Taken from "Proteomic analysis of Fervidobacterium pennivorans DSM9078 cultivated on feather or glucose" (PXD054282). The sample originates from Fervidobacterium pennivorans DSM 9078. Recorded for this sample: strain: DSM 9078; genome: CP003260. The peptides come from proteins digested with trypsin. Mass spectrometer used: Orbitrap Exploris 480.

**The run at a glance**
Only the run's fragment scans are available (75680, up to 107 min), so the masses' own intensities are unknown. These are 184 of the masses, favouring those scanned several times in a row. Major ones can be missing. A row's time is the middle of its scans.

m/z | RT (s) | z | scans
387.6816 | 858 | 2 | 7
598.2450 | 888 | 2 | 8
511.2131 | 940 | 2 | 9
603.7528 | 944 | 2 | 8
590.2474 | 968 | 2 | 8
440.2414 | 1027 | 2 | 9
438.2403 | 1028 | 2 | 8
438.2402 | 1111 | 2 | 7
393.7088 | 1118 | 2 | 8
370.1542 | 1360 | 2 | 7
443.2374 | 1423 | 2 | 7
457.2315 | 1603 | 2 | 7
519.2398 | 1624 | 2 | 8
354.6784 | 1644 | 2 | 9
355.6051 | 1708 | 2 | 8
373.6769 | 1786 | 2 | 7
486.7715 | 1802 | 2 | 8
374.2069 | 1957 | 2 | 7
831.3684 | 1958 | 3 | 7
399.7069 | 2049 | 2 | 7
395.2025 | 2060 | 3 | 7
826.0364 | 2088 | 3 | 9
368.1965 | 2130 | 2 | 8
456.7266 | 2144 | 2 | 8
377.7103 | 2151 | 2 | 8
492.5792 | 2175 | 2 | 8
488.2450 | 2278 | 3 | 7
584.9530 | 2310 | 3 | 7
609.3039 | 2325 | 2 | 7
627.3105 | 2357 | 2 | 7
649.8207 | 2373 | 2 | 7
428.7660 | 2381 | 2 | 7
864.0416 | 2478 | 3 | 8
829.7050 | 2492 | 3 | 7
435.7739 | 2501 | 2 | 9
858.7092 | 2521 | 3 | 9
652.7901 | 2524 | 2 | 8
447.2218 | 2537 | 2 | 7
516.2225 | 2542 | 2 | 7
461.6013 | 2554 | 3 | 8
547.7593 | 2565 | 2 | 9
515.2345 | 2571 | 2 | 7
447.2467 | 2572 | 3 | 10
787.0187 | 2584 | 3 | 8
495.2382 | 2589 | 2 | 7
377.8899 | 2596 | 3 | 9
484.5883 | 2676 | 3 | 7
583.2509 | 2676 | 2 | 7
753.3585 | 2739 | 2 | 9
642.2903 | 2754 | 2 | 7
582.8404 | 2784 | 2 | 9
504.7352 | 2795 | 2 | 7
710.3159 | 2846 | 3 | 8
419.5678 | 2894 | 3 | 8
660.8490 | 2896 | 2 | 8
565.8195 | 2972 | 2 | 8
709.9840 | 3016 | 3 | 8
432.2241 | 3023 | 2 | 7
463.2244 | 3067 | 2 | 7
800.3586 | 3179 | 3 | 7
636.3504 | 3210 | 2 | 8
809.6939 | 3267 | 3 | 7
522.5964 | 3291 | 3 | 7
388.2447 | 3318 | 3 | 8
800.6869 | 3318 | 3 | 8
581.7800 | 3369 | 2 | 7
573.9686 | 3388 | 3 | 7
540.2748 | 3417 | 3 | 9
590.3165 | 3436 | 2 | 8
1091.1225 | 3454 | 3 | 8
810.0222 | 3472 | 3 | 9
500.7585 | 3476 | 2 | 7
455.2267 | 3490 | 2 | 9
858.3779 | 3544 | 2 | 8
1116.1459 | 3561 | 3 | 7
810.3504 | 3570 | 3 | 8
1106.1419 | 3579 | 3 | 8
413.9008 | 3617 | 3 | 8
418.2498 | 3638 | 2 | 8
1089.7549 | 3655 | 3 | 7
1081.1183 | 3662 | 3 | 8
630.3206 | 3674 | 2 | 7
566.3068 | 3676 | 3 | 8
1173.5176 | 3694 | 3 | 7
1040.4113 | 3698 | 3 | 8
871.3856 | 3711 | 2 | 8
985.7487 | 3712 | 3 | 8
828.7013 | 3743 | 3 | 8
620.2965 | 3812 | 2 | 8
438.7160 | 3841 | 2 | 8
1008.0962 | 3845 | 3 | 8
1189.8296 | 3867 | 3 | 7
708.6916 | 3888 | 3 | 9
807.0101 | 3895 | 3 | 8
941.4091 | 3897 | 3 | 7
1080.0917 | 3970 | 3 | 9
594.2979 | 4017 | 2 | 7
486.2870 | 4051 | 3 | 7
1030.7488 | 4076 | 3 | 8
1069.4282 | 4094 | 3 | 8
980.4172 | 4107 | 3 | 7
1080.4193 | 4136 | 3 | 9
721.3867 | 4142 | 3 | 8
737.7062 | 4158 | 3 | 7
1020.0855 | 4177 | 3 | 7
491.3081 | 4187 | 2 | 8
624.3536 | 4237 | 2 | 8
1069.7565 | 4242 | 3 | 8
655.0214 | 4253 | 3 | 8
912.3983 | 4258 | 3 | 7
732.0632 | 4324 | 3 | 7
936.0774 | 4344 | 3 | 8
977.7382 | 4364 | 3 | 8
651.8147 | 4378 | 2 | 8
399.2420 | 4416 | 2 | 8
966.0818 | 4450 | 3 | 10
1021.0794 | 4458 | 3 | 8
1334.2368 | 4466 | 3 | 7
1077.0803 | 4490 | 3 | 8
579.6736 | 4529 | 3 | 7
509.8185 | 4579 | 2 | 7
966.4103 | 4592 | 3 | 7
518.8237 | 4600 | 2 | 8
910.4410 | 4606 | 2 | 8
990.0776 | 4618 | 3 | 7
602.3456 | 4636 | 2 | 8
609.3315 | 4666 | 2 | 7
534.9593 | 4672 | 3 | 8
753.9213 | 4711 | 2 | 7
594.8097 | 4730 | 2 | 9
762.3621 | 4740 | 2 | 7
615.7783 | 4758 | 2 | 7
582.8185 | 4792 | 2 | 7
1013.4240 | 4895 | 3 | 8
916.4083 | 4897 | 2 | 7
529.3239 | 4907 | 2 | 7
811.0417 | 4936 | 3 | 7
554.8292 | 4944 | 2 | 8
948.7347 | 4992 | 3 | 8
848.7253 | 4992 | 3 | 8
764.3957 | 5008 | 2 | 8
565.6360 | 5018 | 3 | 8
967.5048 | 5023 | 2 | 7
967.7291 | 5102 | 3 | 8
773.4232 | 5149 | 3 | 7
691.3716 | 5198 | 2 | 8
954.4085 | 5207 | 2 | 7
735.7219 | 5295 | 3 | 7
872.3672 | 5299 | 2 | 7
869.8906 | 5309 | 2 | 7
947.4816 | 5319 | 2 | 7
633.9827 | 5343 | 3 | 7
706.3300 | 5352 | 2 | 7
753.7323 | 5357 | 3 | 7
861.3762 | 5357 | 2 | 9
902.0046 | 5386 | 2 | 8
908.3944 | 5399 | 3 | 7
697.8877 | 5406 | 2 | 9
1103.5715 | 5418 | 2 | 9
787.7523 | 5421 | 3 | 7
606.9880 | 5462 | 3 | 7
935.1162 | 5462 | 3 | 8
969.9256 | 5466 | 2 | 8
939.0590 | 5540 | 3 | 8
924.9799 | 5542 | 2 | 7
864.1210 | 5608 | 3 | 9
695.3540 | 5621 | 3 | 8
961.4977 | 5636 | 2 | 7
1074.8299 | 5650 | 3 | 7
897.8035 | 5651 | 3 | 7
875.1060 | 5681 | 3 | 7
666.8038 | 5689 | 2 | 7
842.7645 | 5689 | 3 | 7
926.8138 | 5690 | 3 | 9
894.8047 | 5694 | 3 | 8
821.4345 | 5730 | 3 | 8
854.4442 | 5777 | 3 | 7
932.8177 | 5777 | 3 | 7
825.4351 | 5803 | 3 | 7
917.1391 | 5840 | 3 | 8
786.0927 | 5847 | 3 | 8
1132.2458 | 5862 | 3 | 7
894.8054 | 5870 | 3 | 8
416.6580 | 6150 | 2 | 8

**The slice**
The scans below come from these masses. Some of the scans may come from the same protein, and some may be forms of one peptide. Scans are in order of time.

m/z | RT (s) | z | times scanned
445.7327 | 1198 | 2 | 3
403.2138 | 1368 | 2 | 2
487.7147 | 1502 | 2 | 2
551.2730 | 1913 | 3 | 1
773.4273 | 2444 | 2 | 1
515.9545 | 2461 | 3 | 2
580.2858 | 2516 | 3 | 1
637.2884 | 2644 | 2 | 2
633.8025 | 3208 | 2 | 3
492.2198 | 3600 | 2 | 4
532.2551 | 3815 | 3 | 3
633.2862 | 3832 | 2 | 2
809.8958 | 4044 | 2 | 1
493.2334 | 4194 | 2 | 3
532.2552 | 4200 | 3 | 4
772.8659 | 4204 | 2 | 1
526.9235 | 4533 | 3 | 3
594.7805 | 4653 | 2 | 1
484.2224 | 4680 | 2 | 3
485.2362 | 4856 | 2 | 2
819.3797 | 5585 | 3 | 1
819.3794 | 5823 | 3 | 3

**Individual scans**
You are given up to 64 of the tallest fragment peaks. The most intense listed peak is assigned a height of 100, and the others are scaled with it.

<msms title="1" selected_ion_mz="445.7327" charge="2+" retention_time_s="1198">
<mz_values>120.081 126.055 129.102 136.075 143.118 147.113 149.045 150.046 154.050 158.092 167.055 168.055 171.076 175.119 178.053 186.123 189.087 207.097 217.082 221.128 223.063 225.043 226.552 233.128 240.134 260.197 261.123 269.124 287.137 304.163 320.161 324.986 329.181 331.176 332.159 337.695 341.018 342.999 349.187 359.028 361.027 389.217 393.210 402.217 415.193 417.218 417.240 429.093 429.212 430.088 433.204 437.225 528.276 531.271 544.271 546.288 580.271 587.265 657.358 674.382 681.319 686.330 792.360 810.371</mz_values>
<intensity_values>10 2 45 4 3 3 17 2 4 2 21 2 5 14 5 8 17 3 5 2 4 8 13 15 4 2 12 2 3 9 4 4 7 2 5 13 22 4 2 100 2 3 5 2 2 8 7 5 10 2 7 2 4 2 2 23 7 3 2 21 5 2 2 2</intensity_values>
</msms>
Call: SEKELER - 99%
Marked peaks: {"y1-17": 158.092, "y1": 175.119, "a2": 189.087, "b2": 217.082, "y2-17": 287.137, "y2": 304.163, "y5-17^2+": 329.181, "y5^2+": 337.695, "y6-18^2+": 393.210, "y6^2+": 402.217, "y4-18": 528.276, "y4": 546.288, "y5-17": 657.358, "y5": 674.382}

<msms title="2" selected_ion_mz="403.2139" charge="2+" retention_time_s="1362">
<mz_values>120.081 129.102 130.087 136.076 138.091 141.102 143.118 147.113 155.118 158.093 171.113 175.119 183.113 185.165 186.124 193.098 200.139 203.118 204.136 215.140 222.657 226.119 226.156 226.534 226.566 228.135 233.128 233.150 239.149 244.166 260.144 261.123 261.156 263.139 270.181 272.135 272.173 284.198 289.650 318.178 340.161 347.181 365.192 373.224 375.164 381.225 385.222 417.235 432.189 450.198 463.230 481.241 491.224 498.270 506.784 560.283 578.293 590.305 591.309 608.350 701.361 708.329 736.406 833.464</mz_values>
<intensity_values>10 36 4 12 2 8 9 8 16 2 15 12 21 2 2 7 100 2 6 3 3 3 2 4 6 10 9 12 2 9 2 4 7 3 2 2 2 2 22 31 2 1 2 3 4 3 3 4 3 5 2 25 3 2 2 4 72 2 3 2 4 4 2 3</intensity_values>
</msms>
Call: NLPYGGGK - 99%
Marked peaks: {"y1-18": 129.102, "y1-17": 130.087, "imm. Y": 136.076, "y1": 147.113, "y2-18": 186.124, "a2": 200.139, "y2": 204.136, "b2": 228.135, "internal PY-28": 233.128, "internal PY": 261.123, "y3": 261.156, "y6^2+": 289.650, "y4": 318.178, "internal PYGG": 375.164, "internal PYGGG": 432.189, "y5": 481.241, "y6": 578.293}

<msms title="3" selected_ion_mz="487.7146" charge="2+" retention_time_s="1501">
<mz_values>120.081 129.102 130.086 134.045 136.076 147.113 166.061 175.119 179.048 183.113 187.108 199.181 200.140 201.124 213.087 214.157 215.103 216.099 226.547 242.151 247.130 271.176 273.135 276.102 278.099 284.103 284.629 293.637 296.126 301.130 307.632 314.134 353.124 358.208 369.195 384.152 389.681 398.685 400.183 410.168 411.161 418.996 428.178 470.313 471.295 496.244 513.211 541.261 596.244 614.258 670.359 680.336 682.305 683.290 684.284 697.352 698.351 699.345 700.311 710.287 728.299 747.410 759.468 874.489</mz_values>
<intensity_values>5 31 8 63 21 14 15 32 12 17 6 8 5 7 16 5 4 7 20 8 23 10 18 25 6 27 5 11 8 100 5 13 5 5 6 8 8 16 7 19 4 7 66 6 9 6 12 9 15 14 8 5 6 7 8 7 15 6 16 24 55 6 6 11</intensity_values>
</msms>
Call: YHPDTNLD - 98%
Marked peaks: {"y1": 134.045, "imm. Y": 136.076, "y2": 247.130, "a2": 273.135, "internal PDT-18": 296.126, "b2": 301.130, "b5^2+": 307.632, "internal PDT": 314.134, "internal PDTN": 428.178, "b4": 513.211, "internal PDTNL": 541.261, "b5-18": 596.244, "b5": 614.258, "a6": 700.311, "b6-18": 710.287, "b6": 728.299}

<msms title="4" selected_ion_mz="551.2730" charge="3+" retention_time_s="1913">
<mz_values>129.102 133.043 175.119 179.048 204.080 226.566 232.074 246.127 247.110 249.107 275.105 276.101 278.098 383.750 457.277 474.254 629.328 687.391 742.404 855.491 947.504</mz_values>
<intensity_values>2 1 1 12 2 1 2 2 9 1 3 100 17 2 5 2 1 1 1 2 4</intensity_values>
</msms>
Call: C(cam)AVM(ox)NLPYGGGKGGVR - 90%
Marked peaks: {"a1": 133.043, "y1": 175.119, "a2": 204.080, "b2": 232.074, "y10^2+": 474.254, "y8": 687.391, "y10": 947.504}

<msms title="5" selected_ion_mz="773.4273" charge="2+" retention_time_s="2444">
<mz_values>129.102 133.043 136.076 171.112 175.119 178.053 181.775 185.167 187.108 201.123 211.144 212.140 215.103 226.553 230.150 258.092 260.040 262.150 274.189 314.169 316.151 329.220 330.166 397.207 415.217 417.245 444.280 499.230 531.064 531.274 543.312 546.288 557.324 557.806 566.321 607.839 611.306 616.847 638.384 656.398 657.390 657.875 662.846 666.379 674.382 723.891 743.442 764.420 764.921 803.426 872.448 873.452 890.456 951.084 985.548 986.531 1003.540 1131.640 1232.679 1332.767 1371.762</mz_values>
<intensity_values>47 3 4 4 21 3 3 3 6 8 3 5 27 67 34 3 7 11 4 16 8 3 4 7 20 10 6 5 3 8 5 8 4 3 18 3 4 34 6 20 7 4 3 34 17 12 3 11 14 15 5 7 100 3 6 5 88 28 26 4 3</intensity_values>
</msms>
Against scan 1, this peptide measures about 655.39 Da heavier. The peaks in common include scan 1's y1, y4 and y5.
Call: VDVTKLSEKELER - 99%
Marked peaks: {"y1": 175.119, "a2": 187.108, "internal VT": 201.123, "internal TK-18": 212.140, "b2": 215.103, "internal TK": 230.150, "b3": 314.169, "internal DVT": 316.151, "internal VTK": 329.220, "internal LSE": 330.166, "b4-18": 397.207, "b4": 415.217, "y3": 417.245, "b5": 543.312, "y4": 546.288, "y9-17^2+": 557.806, "y9^2+": 566.321, "y10-18^2+": 607.839, "y10^2+": 616.847, "b6-18": 638.384, "b6": 656.398, "y11^2+": 666.379, "y5": 674.382, "y12^2+": 723.891, "precursor-18^2+": 764.420, "precursor-17^2+": 764.921, "y6": 803.426, "y7-18": 872.448, "y7": 890.456, "y8": 1003.540, "y9": 1131.640, "y10": 1232.679}

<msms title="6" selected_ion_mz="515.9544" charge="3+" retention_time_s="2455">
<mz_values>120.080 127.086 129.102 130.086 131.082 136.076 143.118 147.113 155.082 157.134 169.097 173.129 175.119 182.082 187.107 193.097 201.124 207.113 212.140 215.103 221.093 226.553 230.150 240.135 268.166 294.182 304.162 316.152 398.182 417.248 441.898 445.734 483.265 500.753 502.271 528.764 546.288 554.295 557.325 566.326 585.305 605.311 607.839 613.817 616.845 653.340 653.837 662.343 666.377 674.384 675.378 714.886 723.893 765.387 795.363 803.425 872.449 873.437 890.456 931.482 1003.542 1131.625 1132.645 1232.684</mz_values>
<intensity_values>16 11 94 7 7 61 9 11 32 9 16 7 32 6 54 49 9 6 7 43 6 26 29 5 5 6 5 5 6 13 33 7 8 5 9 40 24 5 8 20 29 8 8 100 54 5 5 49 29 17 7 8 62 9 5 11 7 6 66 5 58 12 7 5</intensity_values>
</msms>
Same neutral mass as scan 5, at another charge and at about the same time. Recurring here: scan 5's y6, y7, y8, y9^2+, y10, y10^2+, y11^2+ and y12^2+.
Call: VDVTKLSEKELER - 99%
Marked peaks: {"internal VT-28": 173.129, "y1": 175.119, "a2": 187.107, "internal VT": 201.124, "internal TK-18": 212.140, "b2": 215.103, "internal TK": 230.150, "y2": 304.162, "internal DVT": 316.152, "y3": 417.248, "y7^2+": 445.734, "y8^2+": 502.271, "y4": 546.288, "y9^2+": 566.326, "y10-18^2+": 607.839, "y10^2+": 616.845, "y11^2+": 666.377, "y5": 674.384, "y12-18^2+": 714.886, "y12^2+": 723.893, "y6": 803.425, "y7-18": 872.449, "y7-17": 873.437, "y7": 890.456, "y8": 1003.542, "y10": 1232.684}

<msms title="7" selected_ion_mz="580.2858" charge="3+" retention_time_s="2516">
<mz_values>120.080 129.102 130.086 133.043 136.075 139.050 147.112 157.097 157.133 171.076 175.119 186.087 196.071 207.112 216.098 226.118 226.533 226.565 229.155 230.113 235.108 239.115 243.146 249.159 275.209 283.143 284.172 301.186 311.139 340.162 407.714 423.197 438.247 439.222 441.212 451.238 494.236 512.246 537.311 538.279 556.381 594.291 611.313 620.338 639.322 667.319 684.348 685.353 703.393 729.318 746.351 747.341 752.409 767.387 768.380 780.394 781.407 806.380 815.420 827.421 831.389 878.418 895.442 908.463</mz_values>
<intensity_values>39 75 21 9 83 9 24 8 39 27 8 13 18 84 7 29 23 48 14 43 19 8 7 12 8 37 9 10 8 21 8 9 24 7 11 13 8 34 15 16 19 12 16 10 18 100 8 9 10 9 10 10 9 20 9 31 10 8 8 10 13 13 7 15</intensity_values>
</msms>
Call: RFFSEIQM(ox)M(ox)VGPHK - 99%
Marked peaks: {"imm. F": 120.080, "y1-18": 129.102, "y1-17": 130.086, "y1": 147.112, "y2": 284.172, "y4": 438.247, "b3": 451.238, "y5": 537.311, "b4": 538.279, "a5": 639.322, "b5": 667.319, "y6": 684.348, "a6": 752.409, "y7-64": 767.387, "b6": 780.394, "y7": 831.389, "y8-64": 895.442, "b7": 908.463}

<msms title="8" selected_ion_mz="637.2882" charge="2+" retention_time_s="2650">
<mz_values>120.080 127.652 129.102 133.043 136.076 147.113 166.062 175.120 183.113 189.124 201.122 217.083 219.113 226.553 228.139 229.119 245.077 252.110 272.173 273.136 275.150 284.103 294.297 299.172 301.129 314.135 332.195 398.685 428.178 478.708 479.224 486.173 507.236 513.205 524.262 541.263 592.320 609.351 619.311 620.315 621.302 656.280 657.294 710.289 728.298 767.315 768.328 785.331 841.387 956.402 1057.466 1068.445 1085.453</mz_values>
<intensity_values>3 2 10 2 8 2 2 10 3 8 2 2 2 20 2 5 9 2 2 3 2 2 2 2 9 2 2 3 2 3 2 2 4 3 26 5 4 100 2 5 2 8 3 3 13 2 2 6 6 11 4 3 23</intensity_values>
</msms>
Compared with scan 3, this peptide measures about 299.15 Da heavier. Recurring here: scan 3's b2, b4 and b6.
Call: YHPDTNLDEVA - 99%
Marked peaks: {"imm. Y": 136.076, "y2": 189.124, "a2": 273.136, "b2": 301.129, "internal PDT": 314.135, "internal PDTN": 428.178, "b8^2+": 478.708, "b4": 513.205, "internal PDTNL": 541.263, "b6-18": 710.289, "b6": 728.298, "b7": 841.387, "b8": 956.402, "b9-17": 1068.445, "b9": 1085.453}

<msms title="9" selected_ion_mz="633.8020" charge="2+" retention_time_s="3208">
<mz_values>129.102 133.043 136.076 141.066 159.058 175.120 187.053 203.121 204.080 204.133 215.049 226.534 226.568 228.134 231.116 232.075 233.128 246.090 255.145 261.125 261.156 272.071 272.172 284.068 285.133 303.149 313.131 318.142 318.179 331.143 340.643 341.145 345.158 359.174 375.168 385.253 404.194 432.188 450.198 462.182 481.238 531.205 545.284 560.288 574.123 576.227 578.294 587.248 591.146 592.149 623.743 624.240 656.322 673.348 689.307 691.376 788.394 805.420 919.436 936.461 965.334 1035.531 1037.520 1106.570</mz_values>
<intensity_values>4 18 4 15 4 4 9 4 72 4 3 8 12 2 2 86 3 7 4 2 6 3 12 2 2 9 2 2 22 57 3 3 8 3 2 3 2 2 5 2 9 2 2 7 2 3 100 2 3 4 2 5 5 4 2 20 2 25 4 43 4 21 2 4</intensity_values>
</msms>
Relative to scan 2, the neutral mass is about 461.18 Da heavier. The peaks in common include that scan's y2, y3, y4, y5 and y6. Moved by the same mass: that scan's b2 to 689.307 (b6 here).
Call: C(cam)AVMNLPYGGGK - 99%
Marked peaks: {"y1-18": 129.102, "a1": 133.043, "imm. Y": 136.076, "internal VM-28": 203.121, "a2": 204.080, "y2": 204.133, "internal NL": 228.134, "internal VM": 231.116, "b2": 232.075, "internal PY-28": 233.128, "internal MN": 246.090, "internal PY": 261.125, "y3": 261.156, "a3": 303.149, "b3-18": 313.131, "internal PYG": 318.142, "y4": 318.179, "b3": 331.143, "internal VMN": 345.158, "internal MNL": 359.174, "internal PYGG": 375.168, "internal PYGGG": 432.188, "b4": 462.182, "y5": 481.238, "b5": 576.227, "y6": 578.294, "b6": 689.307, "y7": 691.376, "y8-17": 788.394, "y8": 805.420, "y9-17": 919.436, "y9": 936.461, "y10": 1035.531, "y11": 1106.570}

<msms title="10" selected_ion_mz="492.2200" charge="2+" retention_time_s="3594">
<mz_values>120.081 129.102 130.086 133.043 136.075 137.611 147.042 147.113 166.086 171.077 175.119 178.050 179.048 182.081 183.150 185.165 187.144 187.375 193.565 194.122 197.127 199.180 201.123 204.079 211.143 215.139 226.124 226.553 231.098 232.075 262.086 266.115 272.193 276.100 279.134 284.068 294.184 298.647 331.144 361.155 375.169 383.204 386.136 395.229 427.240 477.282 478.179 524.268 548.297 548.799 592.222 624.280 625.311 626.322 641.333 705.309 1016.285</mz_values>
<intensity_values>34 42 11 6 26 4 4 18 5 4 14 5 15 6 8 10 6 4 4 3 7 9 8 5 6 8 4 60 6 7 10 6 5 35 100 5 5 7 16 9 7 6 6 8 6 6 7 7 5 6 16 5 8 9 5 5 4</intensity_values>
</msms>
Call: C(cam)AVM(ox)NLPY - 99%
Marked peaks: {"a1": 133.043, "imm. Y": 136.075, "y1": 182.081, "a2": 204.079, "b2": 232.075, "y2": 279.134, "b3": 331.144, "internal VM(ox)N": 361.155, "internal M(ox)NL": 375.169, "b4": 478.179, "b5": 592.222, "b6": 705.309}

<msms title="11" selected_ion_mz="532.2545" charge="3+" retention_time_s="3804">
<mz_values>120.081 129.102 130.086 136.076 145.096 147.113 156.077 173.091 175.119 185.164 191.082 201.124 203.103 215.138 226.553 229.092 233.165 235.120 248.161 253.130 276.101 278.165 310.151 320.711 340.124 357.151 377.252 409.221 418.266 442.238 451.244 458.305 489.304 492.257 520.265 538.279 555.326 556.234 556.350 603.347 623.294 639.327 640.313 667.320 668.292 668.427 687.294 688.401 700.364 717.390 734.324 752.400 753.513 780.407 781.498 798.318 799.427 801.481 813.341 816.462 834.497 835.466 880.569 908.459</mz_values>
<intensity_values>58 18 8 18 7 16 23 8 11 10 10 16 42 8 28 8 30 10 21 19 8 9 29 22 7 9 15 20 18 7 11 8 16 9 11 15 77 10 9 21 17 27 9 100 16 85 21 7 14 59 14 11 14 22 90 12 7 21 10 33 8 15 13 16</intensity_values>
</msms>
Against scan 7, this peptide measures about 144.09 Da lighter. The peaks in common include scan 7's b3, b4, b5, b6 and b7. Moved by the same mass: that scan's y7 to 687.294 (y6 here).
Call: RFFSEIQM(ox)MVGPH - 65%; else RFFSEIQMM(ox)VGPH - 35%
The site of the modification is ambiguous.
Marked peaks, assuming the first: {"imm. F": 120.081, "y1": 156.077, "y2-18": 235.120, "y2": 253.130, "y3": 310.151, "y4": 409.221, "b3": 451.244, "b4-18": 520.265, "b4": 538.279, "y6-64": 623.294, "a5": 639.327, "b5": 667.320, "y6": 687.294, "b6": 780.407, "y7-17": 798.318, "b7": 908.459}

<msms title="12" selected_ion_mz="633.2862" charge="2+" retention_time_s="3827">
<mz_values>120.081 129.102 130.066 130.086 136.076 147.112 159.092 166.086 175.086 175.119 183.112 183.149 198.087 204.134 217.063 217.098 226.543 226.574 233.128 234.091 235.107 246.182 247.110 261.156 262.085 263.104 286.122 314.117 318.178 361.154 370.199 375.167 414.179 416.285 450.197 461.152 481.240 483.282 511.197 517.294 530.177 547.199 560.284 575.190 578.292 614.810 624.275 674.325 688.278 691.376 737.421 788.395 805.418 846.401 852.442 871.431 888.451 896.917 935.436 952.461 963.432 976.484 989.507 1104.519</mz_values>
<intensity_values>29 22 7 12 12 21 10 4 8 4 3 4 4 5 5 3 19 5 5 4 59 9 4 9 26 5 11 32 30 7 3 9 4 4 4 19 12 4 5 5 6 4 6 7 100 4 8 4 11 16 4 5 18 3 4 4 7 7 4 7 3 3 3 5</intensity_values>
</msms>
Compared with scan 9, this peptide measures about 1.03 Da lighter. The peaks in common include that scan's y2, y3, y4, y5, y6, y7 and y8. Moved by the same mass: scan 9's b4 to 461.152, b5 to 575.190, b6 to 688.278.
Call: C(pyrocam)AVM(ox)NLPYGGGK - 70%
Marked peaks: {"y1-18": 129.102, "y1-17": 130.086, "imm. Y": 136.076, "y1": 147.112, "y2": 204.134, "internal M(ox)N-28": 234.091, "internal VM(ox)": 247.110, "y3": 261.156, "internal M(ox)N": 262.085, "a3": 286.122, "b3": 314.117, "y4": 318.178, "internal VM(ox)N": 361.154, "internal M(ox)NL": 375.167, "b4": 461.152, "y5": 481.240, "b5-64": 511.197, "a5": 547.199, "b5": 575.190, "y6": 578.292, "precursor-18^2+": 624.275, "b6": 688.278, "y7": 691.376, "y8-17": 788.395, "y8": 805.418, "y9-64": 888.451, "y9-17": 935.436, "y9": 952.461}

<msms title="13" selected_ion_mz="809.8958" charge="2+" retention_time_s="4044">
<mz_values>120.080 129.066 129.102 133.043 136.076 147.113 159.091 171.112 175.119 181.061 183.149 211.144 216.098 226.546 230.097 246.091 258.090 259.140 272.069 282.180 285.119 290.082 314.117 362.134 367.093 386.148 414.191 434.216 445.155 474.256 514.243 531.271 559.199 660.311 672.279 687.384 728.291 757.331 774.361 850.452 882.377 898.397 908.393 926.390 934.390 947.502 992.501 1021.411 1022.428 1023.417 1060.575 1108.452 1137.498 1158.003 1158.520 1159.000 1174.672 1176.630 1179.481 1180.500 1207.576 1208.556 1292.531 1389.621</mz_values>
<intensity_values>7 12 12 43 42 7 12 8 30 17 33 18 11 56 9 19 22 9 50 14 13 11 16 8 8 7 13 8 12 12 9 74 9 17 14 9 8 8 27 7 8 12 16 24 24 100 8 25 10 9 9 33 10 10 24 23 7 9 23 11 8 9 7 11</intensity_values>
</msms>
Call: C(pyrocam)AVMNLPYGGGKGGVR - 40%
Marked peaks: {"imm. Y": 136.076, "y1": 175.119, "b3": 314.117, "b4": 445.155, "y10^2+": 474.256, "b5": 559.199, "b6": 672.279, "y8": 687.384, "y9": 850.452, "y10": 947.502, "y11": 1060.575}

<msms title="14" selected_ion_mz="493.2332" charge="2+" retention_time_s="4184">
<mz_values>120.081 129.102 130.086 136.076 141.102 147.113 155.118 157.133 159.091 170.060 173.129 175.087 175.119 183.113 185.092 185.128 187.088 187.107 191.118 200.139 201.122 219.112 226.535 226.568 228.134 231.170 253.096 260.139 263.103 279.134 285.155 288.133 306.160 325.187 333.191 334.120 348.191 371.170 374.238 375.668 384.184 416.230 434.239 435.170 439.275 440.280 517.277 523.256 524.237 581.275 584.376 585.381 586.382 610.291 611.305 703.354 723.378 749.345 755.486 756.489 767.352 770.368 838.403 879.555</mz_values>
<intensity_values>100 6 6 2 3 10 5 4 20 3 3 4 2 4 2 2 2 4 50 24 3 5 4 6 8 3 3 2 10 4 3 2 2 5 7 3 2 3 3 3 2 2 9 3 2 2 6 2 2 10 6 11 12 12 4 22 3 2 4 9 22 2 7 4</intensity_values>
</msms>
Call: AFWM(ox)TWK - 99%
Marked peaks: {"imm. F": 120.081, "y1-18": 129.102, "y1-17": 130.086, "y1": 147.113, "imm. W": 159.091, "a2": 191.118, "b2": 219.112, "internal TW-28": 260.139, "internal TW": 288.133, "y2": 333.191, "internal WM(ox)": 334.120, "y5-17^2+": 375.668, "y5^2+": 384.184, "y3-18": 416.230, "y3": 434.239, "internal WM(ox)T": 435.170, "y4-64": 517.277, "y4": 581.275, "y5-64": 703.354, "y5-18": 749.345, "y5": 767.352}

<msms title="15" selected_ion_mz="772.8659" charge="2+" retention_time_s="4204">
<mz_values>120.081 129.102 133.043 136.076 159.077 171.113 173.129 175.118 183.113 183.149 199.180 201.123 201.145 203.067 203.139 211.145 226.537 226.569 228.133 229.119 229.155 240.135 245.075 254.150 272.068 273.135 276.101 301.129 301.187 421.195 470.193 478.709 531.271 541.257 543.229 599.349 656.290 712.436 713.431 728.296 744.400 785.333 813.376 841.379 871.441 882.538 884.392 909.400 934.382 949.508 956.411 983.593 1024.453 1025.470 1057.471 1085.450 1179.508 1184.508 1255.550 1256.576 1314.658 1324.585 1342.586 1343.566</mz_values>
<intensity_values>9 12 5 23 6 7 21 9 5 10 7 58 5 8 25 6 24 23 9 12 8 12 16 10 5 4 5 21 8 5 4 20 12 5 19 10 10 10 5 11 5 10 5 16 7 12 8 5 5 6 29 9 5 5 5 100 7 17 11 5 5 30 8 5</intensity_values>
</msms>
Compared with scan 8, this peptide measures about 271.16 Da heavier. The peaks in common include that scan's b2, b6, b7, b8, b8^2+ and b9.
Call: YHPDTNLDEVASLA - 99%
Marked peaks: {"imm. Y": 136.076, "internal AS": 159.077, "internal VA": 171.113, "internal SL-28": 173.129, "internal SL-18": 183.113, "internal SL": 201.123, "y2": 203.139, "internal NL": 228.133, "internal LD": 229.119, "internal DE": 245.075, "a2": 273.135, "b2": 301.129, "b7^2+": 421.195, "b8-17^2+": 470.193, "b8^2+": 478.709, "internal PDTNL": 541.257, "b9^2+": 543.229, "internal PDTNLD": 656.290, "b6": 728.296, "b7": 841.379, "b8": 956.411, "b9": 1085.450, "b10": 1184.508, "b11": 1255.550, "b12-18": 1324.585, "b12": 1342.586}

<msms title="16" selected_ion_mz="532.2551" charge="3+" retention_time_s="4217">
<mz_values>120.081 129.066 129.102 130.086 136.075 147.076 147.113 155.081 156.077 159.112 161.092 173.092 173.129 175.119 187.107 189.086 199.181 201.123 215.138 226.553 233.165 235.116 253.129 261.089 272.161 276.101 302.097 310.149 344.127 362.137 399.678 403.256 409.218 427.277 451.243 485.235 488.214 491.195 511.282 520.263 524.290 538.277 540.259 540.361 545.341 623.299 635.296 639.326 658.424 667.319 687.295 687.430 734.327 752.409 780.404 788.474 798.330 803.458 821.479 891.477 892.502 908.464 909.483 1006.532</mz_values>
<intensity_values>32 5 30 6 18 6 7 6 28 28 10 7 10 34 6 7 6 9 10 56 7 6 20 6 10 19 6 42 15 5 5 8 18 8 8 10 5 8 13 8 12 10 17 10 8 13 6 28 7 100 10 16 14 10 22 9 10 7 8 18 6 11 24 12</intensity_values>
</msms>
Compared with scan 7, the neutral mass is about 144.09 Da lighter. Shared peaks include scan 7's b3, b4, b5, b6 and b7. Shifted by that mass: that scan's y6 to 540.259 (y5 here), y7 to 687.295 (y6 here).
Call: RFFSEIQM(ox)MVGPH - 95%
Marked peaks: {"imm. F": 120.081, "y1": 156.077, "y2-18": 235.116, "y2": 253.129, "y3": 310.149, "y4": 409.218, "b3": 451.243, "b4-18": 520.263, "b4": 538.277, "y5": 540.259, "y6-64": 623.299, "a5": 639.326, "b5": 667.319, "y6": 687.295, "a6": 752.409, "b6": 780.404, "y7-17": 798.330, "b7": 908.464}

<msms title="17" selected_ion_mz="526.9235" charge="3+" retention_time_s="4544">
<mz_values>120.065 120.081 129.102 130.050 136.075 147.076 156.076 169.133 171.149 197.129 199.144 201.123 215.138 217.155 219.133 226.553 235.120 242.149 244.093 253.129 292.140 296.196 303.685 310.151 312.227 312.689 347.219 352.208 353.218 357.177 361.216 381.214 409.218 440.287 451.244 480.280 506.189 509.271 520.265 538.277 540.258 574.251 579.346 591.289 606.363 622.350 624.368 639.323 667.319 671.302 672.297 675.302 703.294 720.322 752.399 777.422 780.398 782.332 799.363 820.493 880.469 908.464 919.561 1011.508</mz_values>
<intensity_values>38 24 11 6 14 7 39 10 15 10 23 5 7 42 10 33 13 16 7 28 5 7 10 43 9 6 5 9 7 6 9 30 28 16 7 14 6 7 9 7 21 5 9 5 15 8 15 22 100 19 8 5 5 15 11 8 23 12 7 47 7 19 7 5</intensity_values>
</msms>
Compared with scan 16, the neutral mass is about 15.99 Da lighter. The peaks in common include that scan's b5, b6, b7, y1, y2, y3, y4 and y5. Moved by the same mass: scan 16's y6 to 671.302.
Call: RFFSEIQMMVGPH - 99%
Marked peaks: {"imm. F": 120.081, "y1": 156.076, "y2-18": 235.120, "y2": 253.129, "y3-18": 292.140, "y3": 310.151, "y4": 409.218, "b3": 451.244, "b4": 538.277, "y5": 540.258, "a5": 639.323, "b5": 667.319, "y6": 671.302, "b6": 780.398, "y7-17": 782.332, "y7": 799.363, "a7": 880.469, "b7": 908.464}

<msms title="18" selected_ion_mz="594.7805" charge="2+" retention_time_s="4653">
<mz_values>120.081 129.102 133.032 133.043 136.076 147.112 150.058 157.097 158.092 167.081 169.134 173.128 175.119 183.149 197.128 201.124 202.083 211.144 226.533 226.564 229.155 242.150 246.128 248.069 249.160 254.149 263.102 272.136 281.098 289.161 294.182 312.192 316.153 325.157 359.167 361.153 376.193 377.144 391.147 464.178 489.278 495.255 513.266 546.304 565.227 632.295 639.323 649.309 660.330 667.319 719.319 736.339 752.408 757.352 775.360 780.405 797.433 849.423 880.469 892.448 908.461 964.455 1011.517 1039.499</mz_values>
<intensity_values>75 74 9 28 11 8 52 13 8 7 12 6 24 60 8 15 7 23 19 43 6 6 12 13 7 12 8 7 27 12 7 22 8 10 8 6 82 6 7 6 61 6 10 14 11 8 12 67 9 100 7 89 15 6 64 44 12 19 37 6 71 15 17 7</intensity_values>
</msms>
Compared with scan 17, this peptide measures about 390.20 Da lighter. Recurring here: that scan's b5, b6 and b7. Shifted by that mass: that scan's y5 to 150.058 (y1 here), y6 to 281.098 (y2 here).
Call: RFFSEIQMM - 95%
Marked peaks: {"imm. F": 120.081, "y1": 150.058, "y2": 281.098, "b5-18^2+": 325.157, "y3-18": 391.147, "a5": 639.323, "b5-18": 649.309, "b5": 667.319, "a6": 752.408, "b6": 780.405, "a7": 880.469, "b7": 908.461, "b8": 1039.499}

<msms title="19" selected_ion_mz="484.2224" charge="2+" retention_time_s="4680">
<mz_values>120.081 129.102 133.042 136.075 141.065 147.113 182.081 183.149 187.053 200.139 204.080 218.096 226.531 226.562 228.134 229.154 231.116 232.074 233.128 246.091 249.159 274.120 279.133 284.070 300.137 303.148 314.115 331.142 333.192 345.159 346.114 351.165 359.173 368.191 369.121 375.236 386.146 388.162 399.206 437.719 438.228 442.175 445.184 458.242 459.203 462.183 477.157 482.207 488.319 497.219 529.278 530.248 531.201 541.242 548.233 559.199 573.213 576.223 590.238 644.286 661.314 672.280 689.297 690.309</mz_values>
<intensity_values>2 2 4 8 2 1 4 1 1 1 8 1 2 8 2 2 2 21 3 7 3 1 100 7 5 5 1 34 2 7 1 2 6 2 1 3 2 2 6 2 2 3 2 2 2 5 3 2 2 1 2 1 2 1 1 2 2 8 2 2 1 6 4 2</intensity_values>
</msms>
Relative to scan 10, this peptide measures about 16.00 Da lighter. The peaks in common include that scan's b2, b3, y1 and y2. Moved by the same mass: scan 10's b4 to 462.183, b5 to 576.223.
Call: C(cam)AVMNLPY - 99%
Marked peaks: {"a1": 133.042, "imm. Y": 136.075, "y1": 182.081, "internal NL-28": 200.139, "a2": 204.080, "internal MN-28": 218.096, "internal NL": 228.134, "internal VM": 231.116, "b2": 232.074, "internal MN": 246.091, "y2": 279.133, "a3": 303.148, "b3": 331.142, "internal VMN": 345.159, "internal MNL": 359.173, "internal VMNL": 458.242, "b4": 462.183, "a5": 548.233, "b5-17": 559.199, "b5": 576.223, "b6-17": 672.280}

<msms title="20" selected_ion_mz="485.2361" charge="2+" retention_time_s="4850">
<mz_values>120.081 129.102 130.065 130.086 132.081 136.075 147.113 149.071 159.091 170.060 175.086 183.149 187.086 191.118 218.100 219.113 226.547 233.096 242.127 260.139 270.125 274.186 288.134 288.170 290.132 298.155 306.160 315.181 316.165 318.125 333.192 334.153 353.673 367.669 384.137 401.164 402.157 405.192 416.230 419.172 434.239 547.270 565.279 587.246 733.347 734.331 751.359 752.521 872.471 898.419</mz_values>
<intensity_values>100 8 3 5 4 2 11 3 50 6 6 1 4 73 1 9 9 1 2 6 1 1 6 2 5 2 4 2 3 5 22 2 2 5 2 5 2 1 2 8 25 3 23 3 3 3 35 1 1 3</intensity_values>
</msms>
Compared with scan 14, this peptide measures about 15.99 Da lighter. The peaks in common include that scan's b2, y1, y2 and y3. Shifted by that mass: scan 14's y4 to 565.279, y5 to 751.359.
Call: AFWMTWK - 99%
Marked peaks: {"imm. F": 120.081, "y1-18": 129.102, "y1-17": 130.086, "y1": 147.113, "imm. W": 159.091, "a2": 191.118, "b2": 219.113, "internal MT": 233.096, "internal TW-28": 260.139, "internal TW-18": 270.125, "internal TW": 288.134, "internal WM-28": 290.132, "internal FW-28": 306.160, "y2-18": 315.181, "y2-17": 316.165, "internal WM": 318.125, "y2": 333.192, "internal FW": 334.153, "y5-17^2+": 367.669, "internal WMT-18": 401.164, "b3": 405.192, "y3-18": 416.230, "internal WMT": 419.172, "y3": 434.239, "y4-18": 547.270, "y4": 565.279, "y5-18": 733.347, "y5-17": 734.331, "y5": 751.359, "y6": 898.419}

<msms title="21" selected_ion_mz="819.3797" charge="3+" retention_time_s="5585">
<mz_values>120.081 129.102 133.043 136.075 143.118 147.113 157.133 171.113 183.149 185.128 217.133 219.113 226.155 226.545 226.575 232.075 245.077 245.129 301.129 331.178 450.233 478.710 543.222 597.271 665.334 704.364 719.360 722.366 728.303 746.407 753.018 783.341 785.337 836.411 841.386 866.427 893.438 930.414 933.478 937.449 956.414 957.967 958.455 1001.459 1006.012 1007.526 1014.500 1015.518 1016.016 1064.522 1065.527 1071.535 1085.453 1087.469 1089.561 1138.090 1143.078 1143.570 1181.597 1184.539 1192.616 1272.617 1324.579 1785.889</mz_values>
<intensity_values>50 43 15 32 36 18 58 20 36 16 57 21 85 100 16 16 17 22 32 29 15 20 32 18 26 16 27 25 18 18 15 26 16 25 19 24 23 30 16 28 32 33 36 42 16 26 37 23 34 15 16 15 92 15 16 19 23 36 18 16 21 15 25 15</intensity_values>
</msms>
Relative to scan 15, this peptide measures about 911.40 Da heavier. The peaks in common include scan 15's b2, b6, b7, b8, b8^2+, b9 and b9^2+.
Call: YHPDTNLDEVASLAFWM(ox)TW(ox)K - 75%
Marked peaks: {"imm. F": 120.081, "y1-18": 129.102, "imm. Y": 136.075, "y1": 147.113, "b2": 301.129, "y2-18": 331.178, "y3": 450.233, "b8^2+": 478.710, "b9^2+": 543.222, "y4": 597.271, "b6": 728.303, "y5": 783.341, "b7": 841.386, "y6-64": 866.427, "y6": 930.414, "b8": 956.414, "y7": 1001.459, "b9": 1085.453, "b10": 1184.539, "y10": 1272.617, "b12-18": 1324.579}

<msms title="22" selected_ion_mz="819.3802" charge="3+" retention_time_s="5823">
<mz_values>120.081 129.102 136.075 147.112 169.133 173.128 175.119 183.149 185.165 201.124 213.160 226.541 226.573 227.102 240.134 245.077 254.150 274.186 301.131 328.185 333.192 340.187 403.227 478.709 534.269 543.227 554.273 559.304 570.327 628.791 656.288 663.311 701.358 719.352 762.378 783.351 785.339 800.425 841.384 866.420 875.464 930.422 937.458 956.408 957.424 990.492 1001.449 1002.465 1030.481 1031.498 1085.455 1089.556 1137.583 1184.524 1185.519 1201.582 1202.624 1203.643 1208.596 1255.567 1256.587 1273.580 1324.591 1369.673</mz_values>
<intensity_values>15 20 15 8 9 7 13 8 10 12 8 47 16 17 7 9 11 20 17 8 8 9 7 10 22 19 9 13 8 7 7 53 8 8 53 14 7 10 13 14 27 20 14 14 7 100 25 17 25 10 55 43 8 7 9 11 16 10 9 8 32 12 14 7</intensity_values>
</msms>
Call: YHPDTNLDEVASLAFW(diox)MTWK - 45%; else YHPDTNLDEVASLAFWM(diox)TWK - 40%
The site of the modification is ambiguous.
Marked peaks, assuming the first: {"imm. F": 120.081, "y1-18": 129.102, "imm. Y": 136.075, "y1": 147.112, "b2": 301.131, "y2": 333.192, "b8^2+": 478.709, "b9^2+": 543.227, "internal PDTNLD": 656.288, "y5": 783.351, "b7": 841.384, "y6": 930.422, "b8": 956.408, "y7": 1001.449, "b9": 1085.455, "b10": 1184.524, "b10 isotope": 1185.519, "y9": 1201.582, "b11": 1255.567, "b12-18": 1324.591}

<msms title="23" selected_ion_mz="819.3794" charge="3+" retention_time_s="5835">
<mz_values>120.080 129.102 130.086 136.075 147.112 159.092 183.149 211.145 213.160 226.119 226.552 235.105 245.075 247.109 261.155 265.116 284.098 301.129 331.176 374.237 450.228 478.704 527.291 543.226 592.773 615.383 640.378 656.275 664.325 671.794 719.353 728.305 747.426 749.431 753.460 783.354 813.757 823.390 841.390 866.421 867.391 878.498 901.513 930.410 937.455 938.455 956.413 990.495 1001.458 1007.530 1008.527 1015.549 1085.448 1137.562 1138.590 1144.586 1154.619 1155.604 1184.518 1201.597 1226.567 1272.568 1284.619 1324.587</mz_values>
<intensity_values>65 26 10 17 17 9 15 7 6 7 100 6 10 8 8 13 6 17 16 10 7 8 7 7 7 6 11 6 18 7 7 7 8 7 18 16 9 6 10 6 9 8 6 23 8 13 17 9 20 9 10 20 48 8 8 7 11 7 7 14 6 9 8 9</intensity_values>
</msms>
Compared with scan 15, the neutral mass is about 911.40 Da heavier. Recurring here: that scan's b2, b6, b7, b8, b8^2+, b9, b9^2+ and b10.
Call: YHPDTNLDEVASLAFWM(ox)TW(ox)K - 55%; else YHPDTNLDEVASLAFW(ox)MTW(ox)K - 20%
The site of the modification is ambiguous.
Marked peaks, assuming the first: {"imm. F": 120.080, "y1-18": 129.102, "y1-17": 130.086, "imm. Y": 136.075, "y1": 147.112, "imm. W": 159.092, "b2": 301.129, "y2-18": 331.176, "y3": 450.228, "b8^2+": 478.704, "b9^2+": 543.226, "b10^2+": 592.773, "b12^2+": 671.794, "y5-64": 719.353, "b6": 728.305, "y5": 783.354, "b7": 841.390, "y6-64": 866.421, "y6": 930.410, "y7-64": 937.455, "b8": 956.413, "y7": 1001.458, "b9": 1085.448, "y9-64": 1137.562, "b10": 1184.518, "b12-18": 1324.587}

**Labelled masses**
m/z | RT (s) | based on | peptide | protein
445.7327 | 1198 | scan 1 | SEKELER | Glutamate dehydrogenase (H9UD41)
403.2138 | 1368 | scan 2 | NLPYGGGK | Glutamate dehydrogenase (H9UD41)
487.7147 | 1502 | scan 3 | YHPDTNLD | Glutamate dehydrogenase (H9UD41)
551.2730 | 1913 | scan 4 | C(cam)AVM(ox)NLPYGGGKGGVR | Glutamate dehydrogenase (H9UD41)
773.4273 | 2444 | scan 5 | VDVTKLSEKELER | Glutamate dehydrogenase (H9UD41)
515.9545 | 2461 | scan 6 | VDVTKLSEKELER | Glutamate dehydrogenase (H9UD41)
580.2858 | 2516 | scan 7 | RFFSEIQM(ox)M(ox)VGPHK | Glutamate dehydrogenase (H9UD41)
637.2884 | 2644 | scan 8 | YHPDTNLDEVA | Glutamate dehydrogenase (H9UD41)
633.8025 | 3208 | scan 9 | C(cam)AVMNLPYGGGK | Glutamate dehydrogenase (H9UD41)
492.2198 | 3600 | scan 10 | C(cam)AVM(ox)NLPY | Glutamate dehydrogenase (H9UD41)
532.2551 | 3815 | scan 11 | RFFSEIQM(ox)MVGPH (site uncertain) | Glutamate dehydrogenase (H9UD41)
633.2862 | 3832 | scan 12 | C(pyrocam)AVM(ox)NLPYGGGK (uncertain) | Glutamate dehydrogenase (H9UD41), if the peptide is right
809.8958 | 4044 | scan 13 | C(pyrocam)AVMNLPYGGGKGGVR (only a guess) | Glutamate dehydrogenase (H9UD41), if the peptide is right
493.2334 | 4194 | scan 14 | AFWM(ox)TWK | Glutamate dehydrogenase (H9UD41)
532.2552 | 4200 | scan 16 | RFFSEIQM(ox)MVGPH | Glutamate dehydrogenase (H9UD41)
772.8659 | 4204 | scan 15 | YHPDTNLDEVASLA | Glutamate dehydrogenase (H9UD41)
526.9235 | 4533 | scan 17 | RFFSEIQMMVGPH | Glutamate dehydrogenase (H9UD41)
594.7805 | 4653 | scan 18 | RFFSEIQMM | Glutamate dehydrogenase (H9UD41)
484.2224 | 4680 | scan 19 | C(cam)AVMNLPY | Glutamate dehydrogenase (H9UD41)
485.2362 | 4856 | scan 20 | AFWMTWK | Glutamate dehydrogenase (H9UD41)
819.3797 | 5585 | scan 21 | YHPDTNLDEVASLAFWM(ox)TW(ox)K (uncertain) | Glutamate dehydrogenase (H9UD41), if the peptide is right
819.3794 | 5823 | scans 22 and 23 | YHPDTNLDEVASLAFWM(ox)TW(ox)K (uncertain) | Glutamate dehydrogenase (H9UD41), if the peptide is right

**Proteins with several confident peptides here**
- Scans 1, 2, 3, 4, 5, 6, 7, 8, 9, 10, 11, 14, 15, 16, 17, 18, 19, 20 and 22: 14 peptides of Glutamate dehydrogenase (Ferpe_1357, H9UD41). These scans cover residues 83-131 and 135-148 of its 427 residues. Scans 12, 13, 21 and 23 may belong here too.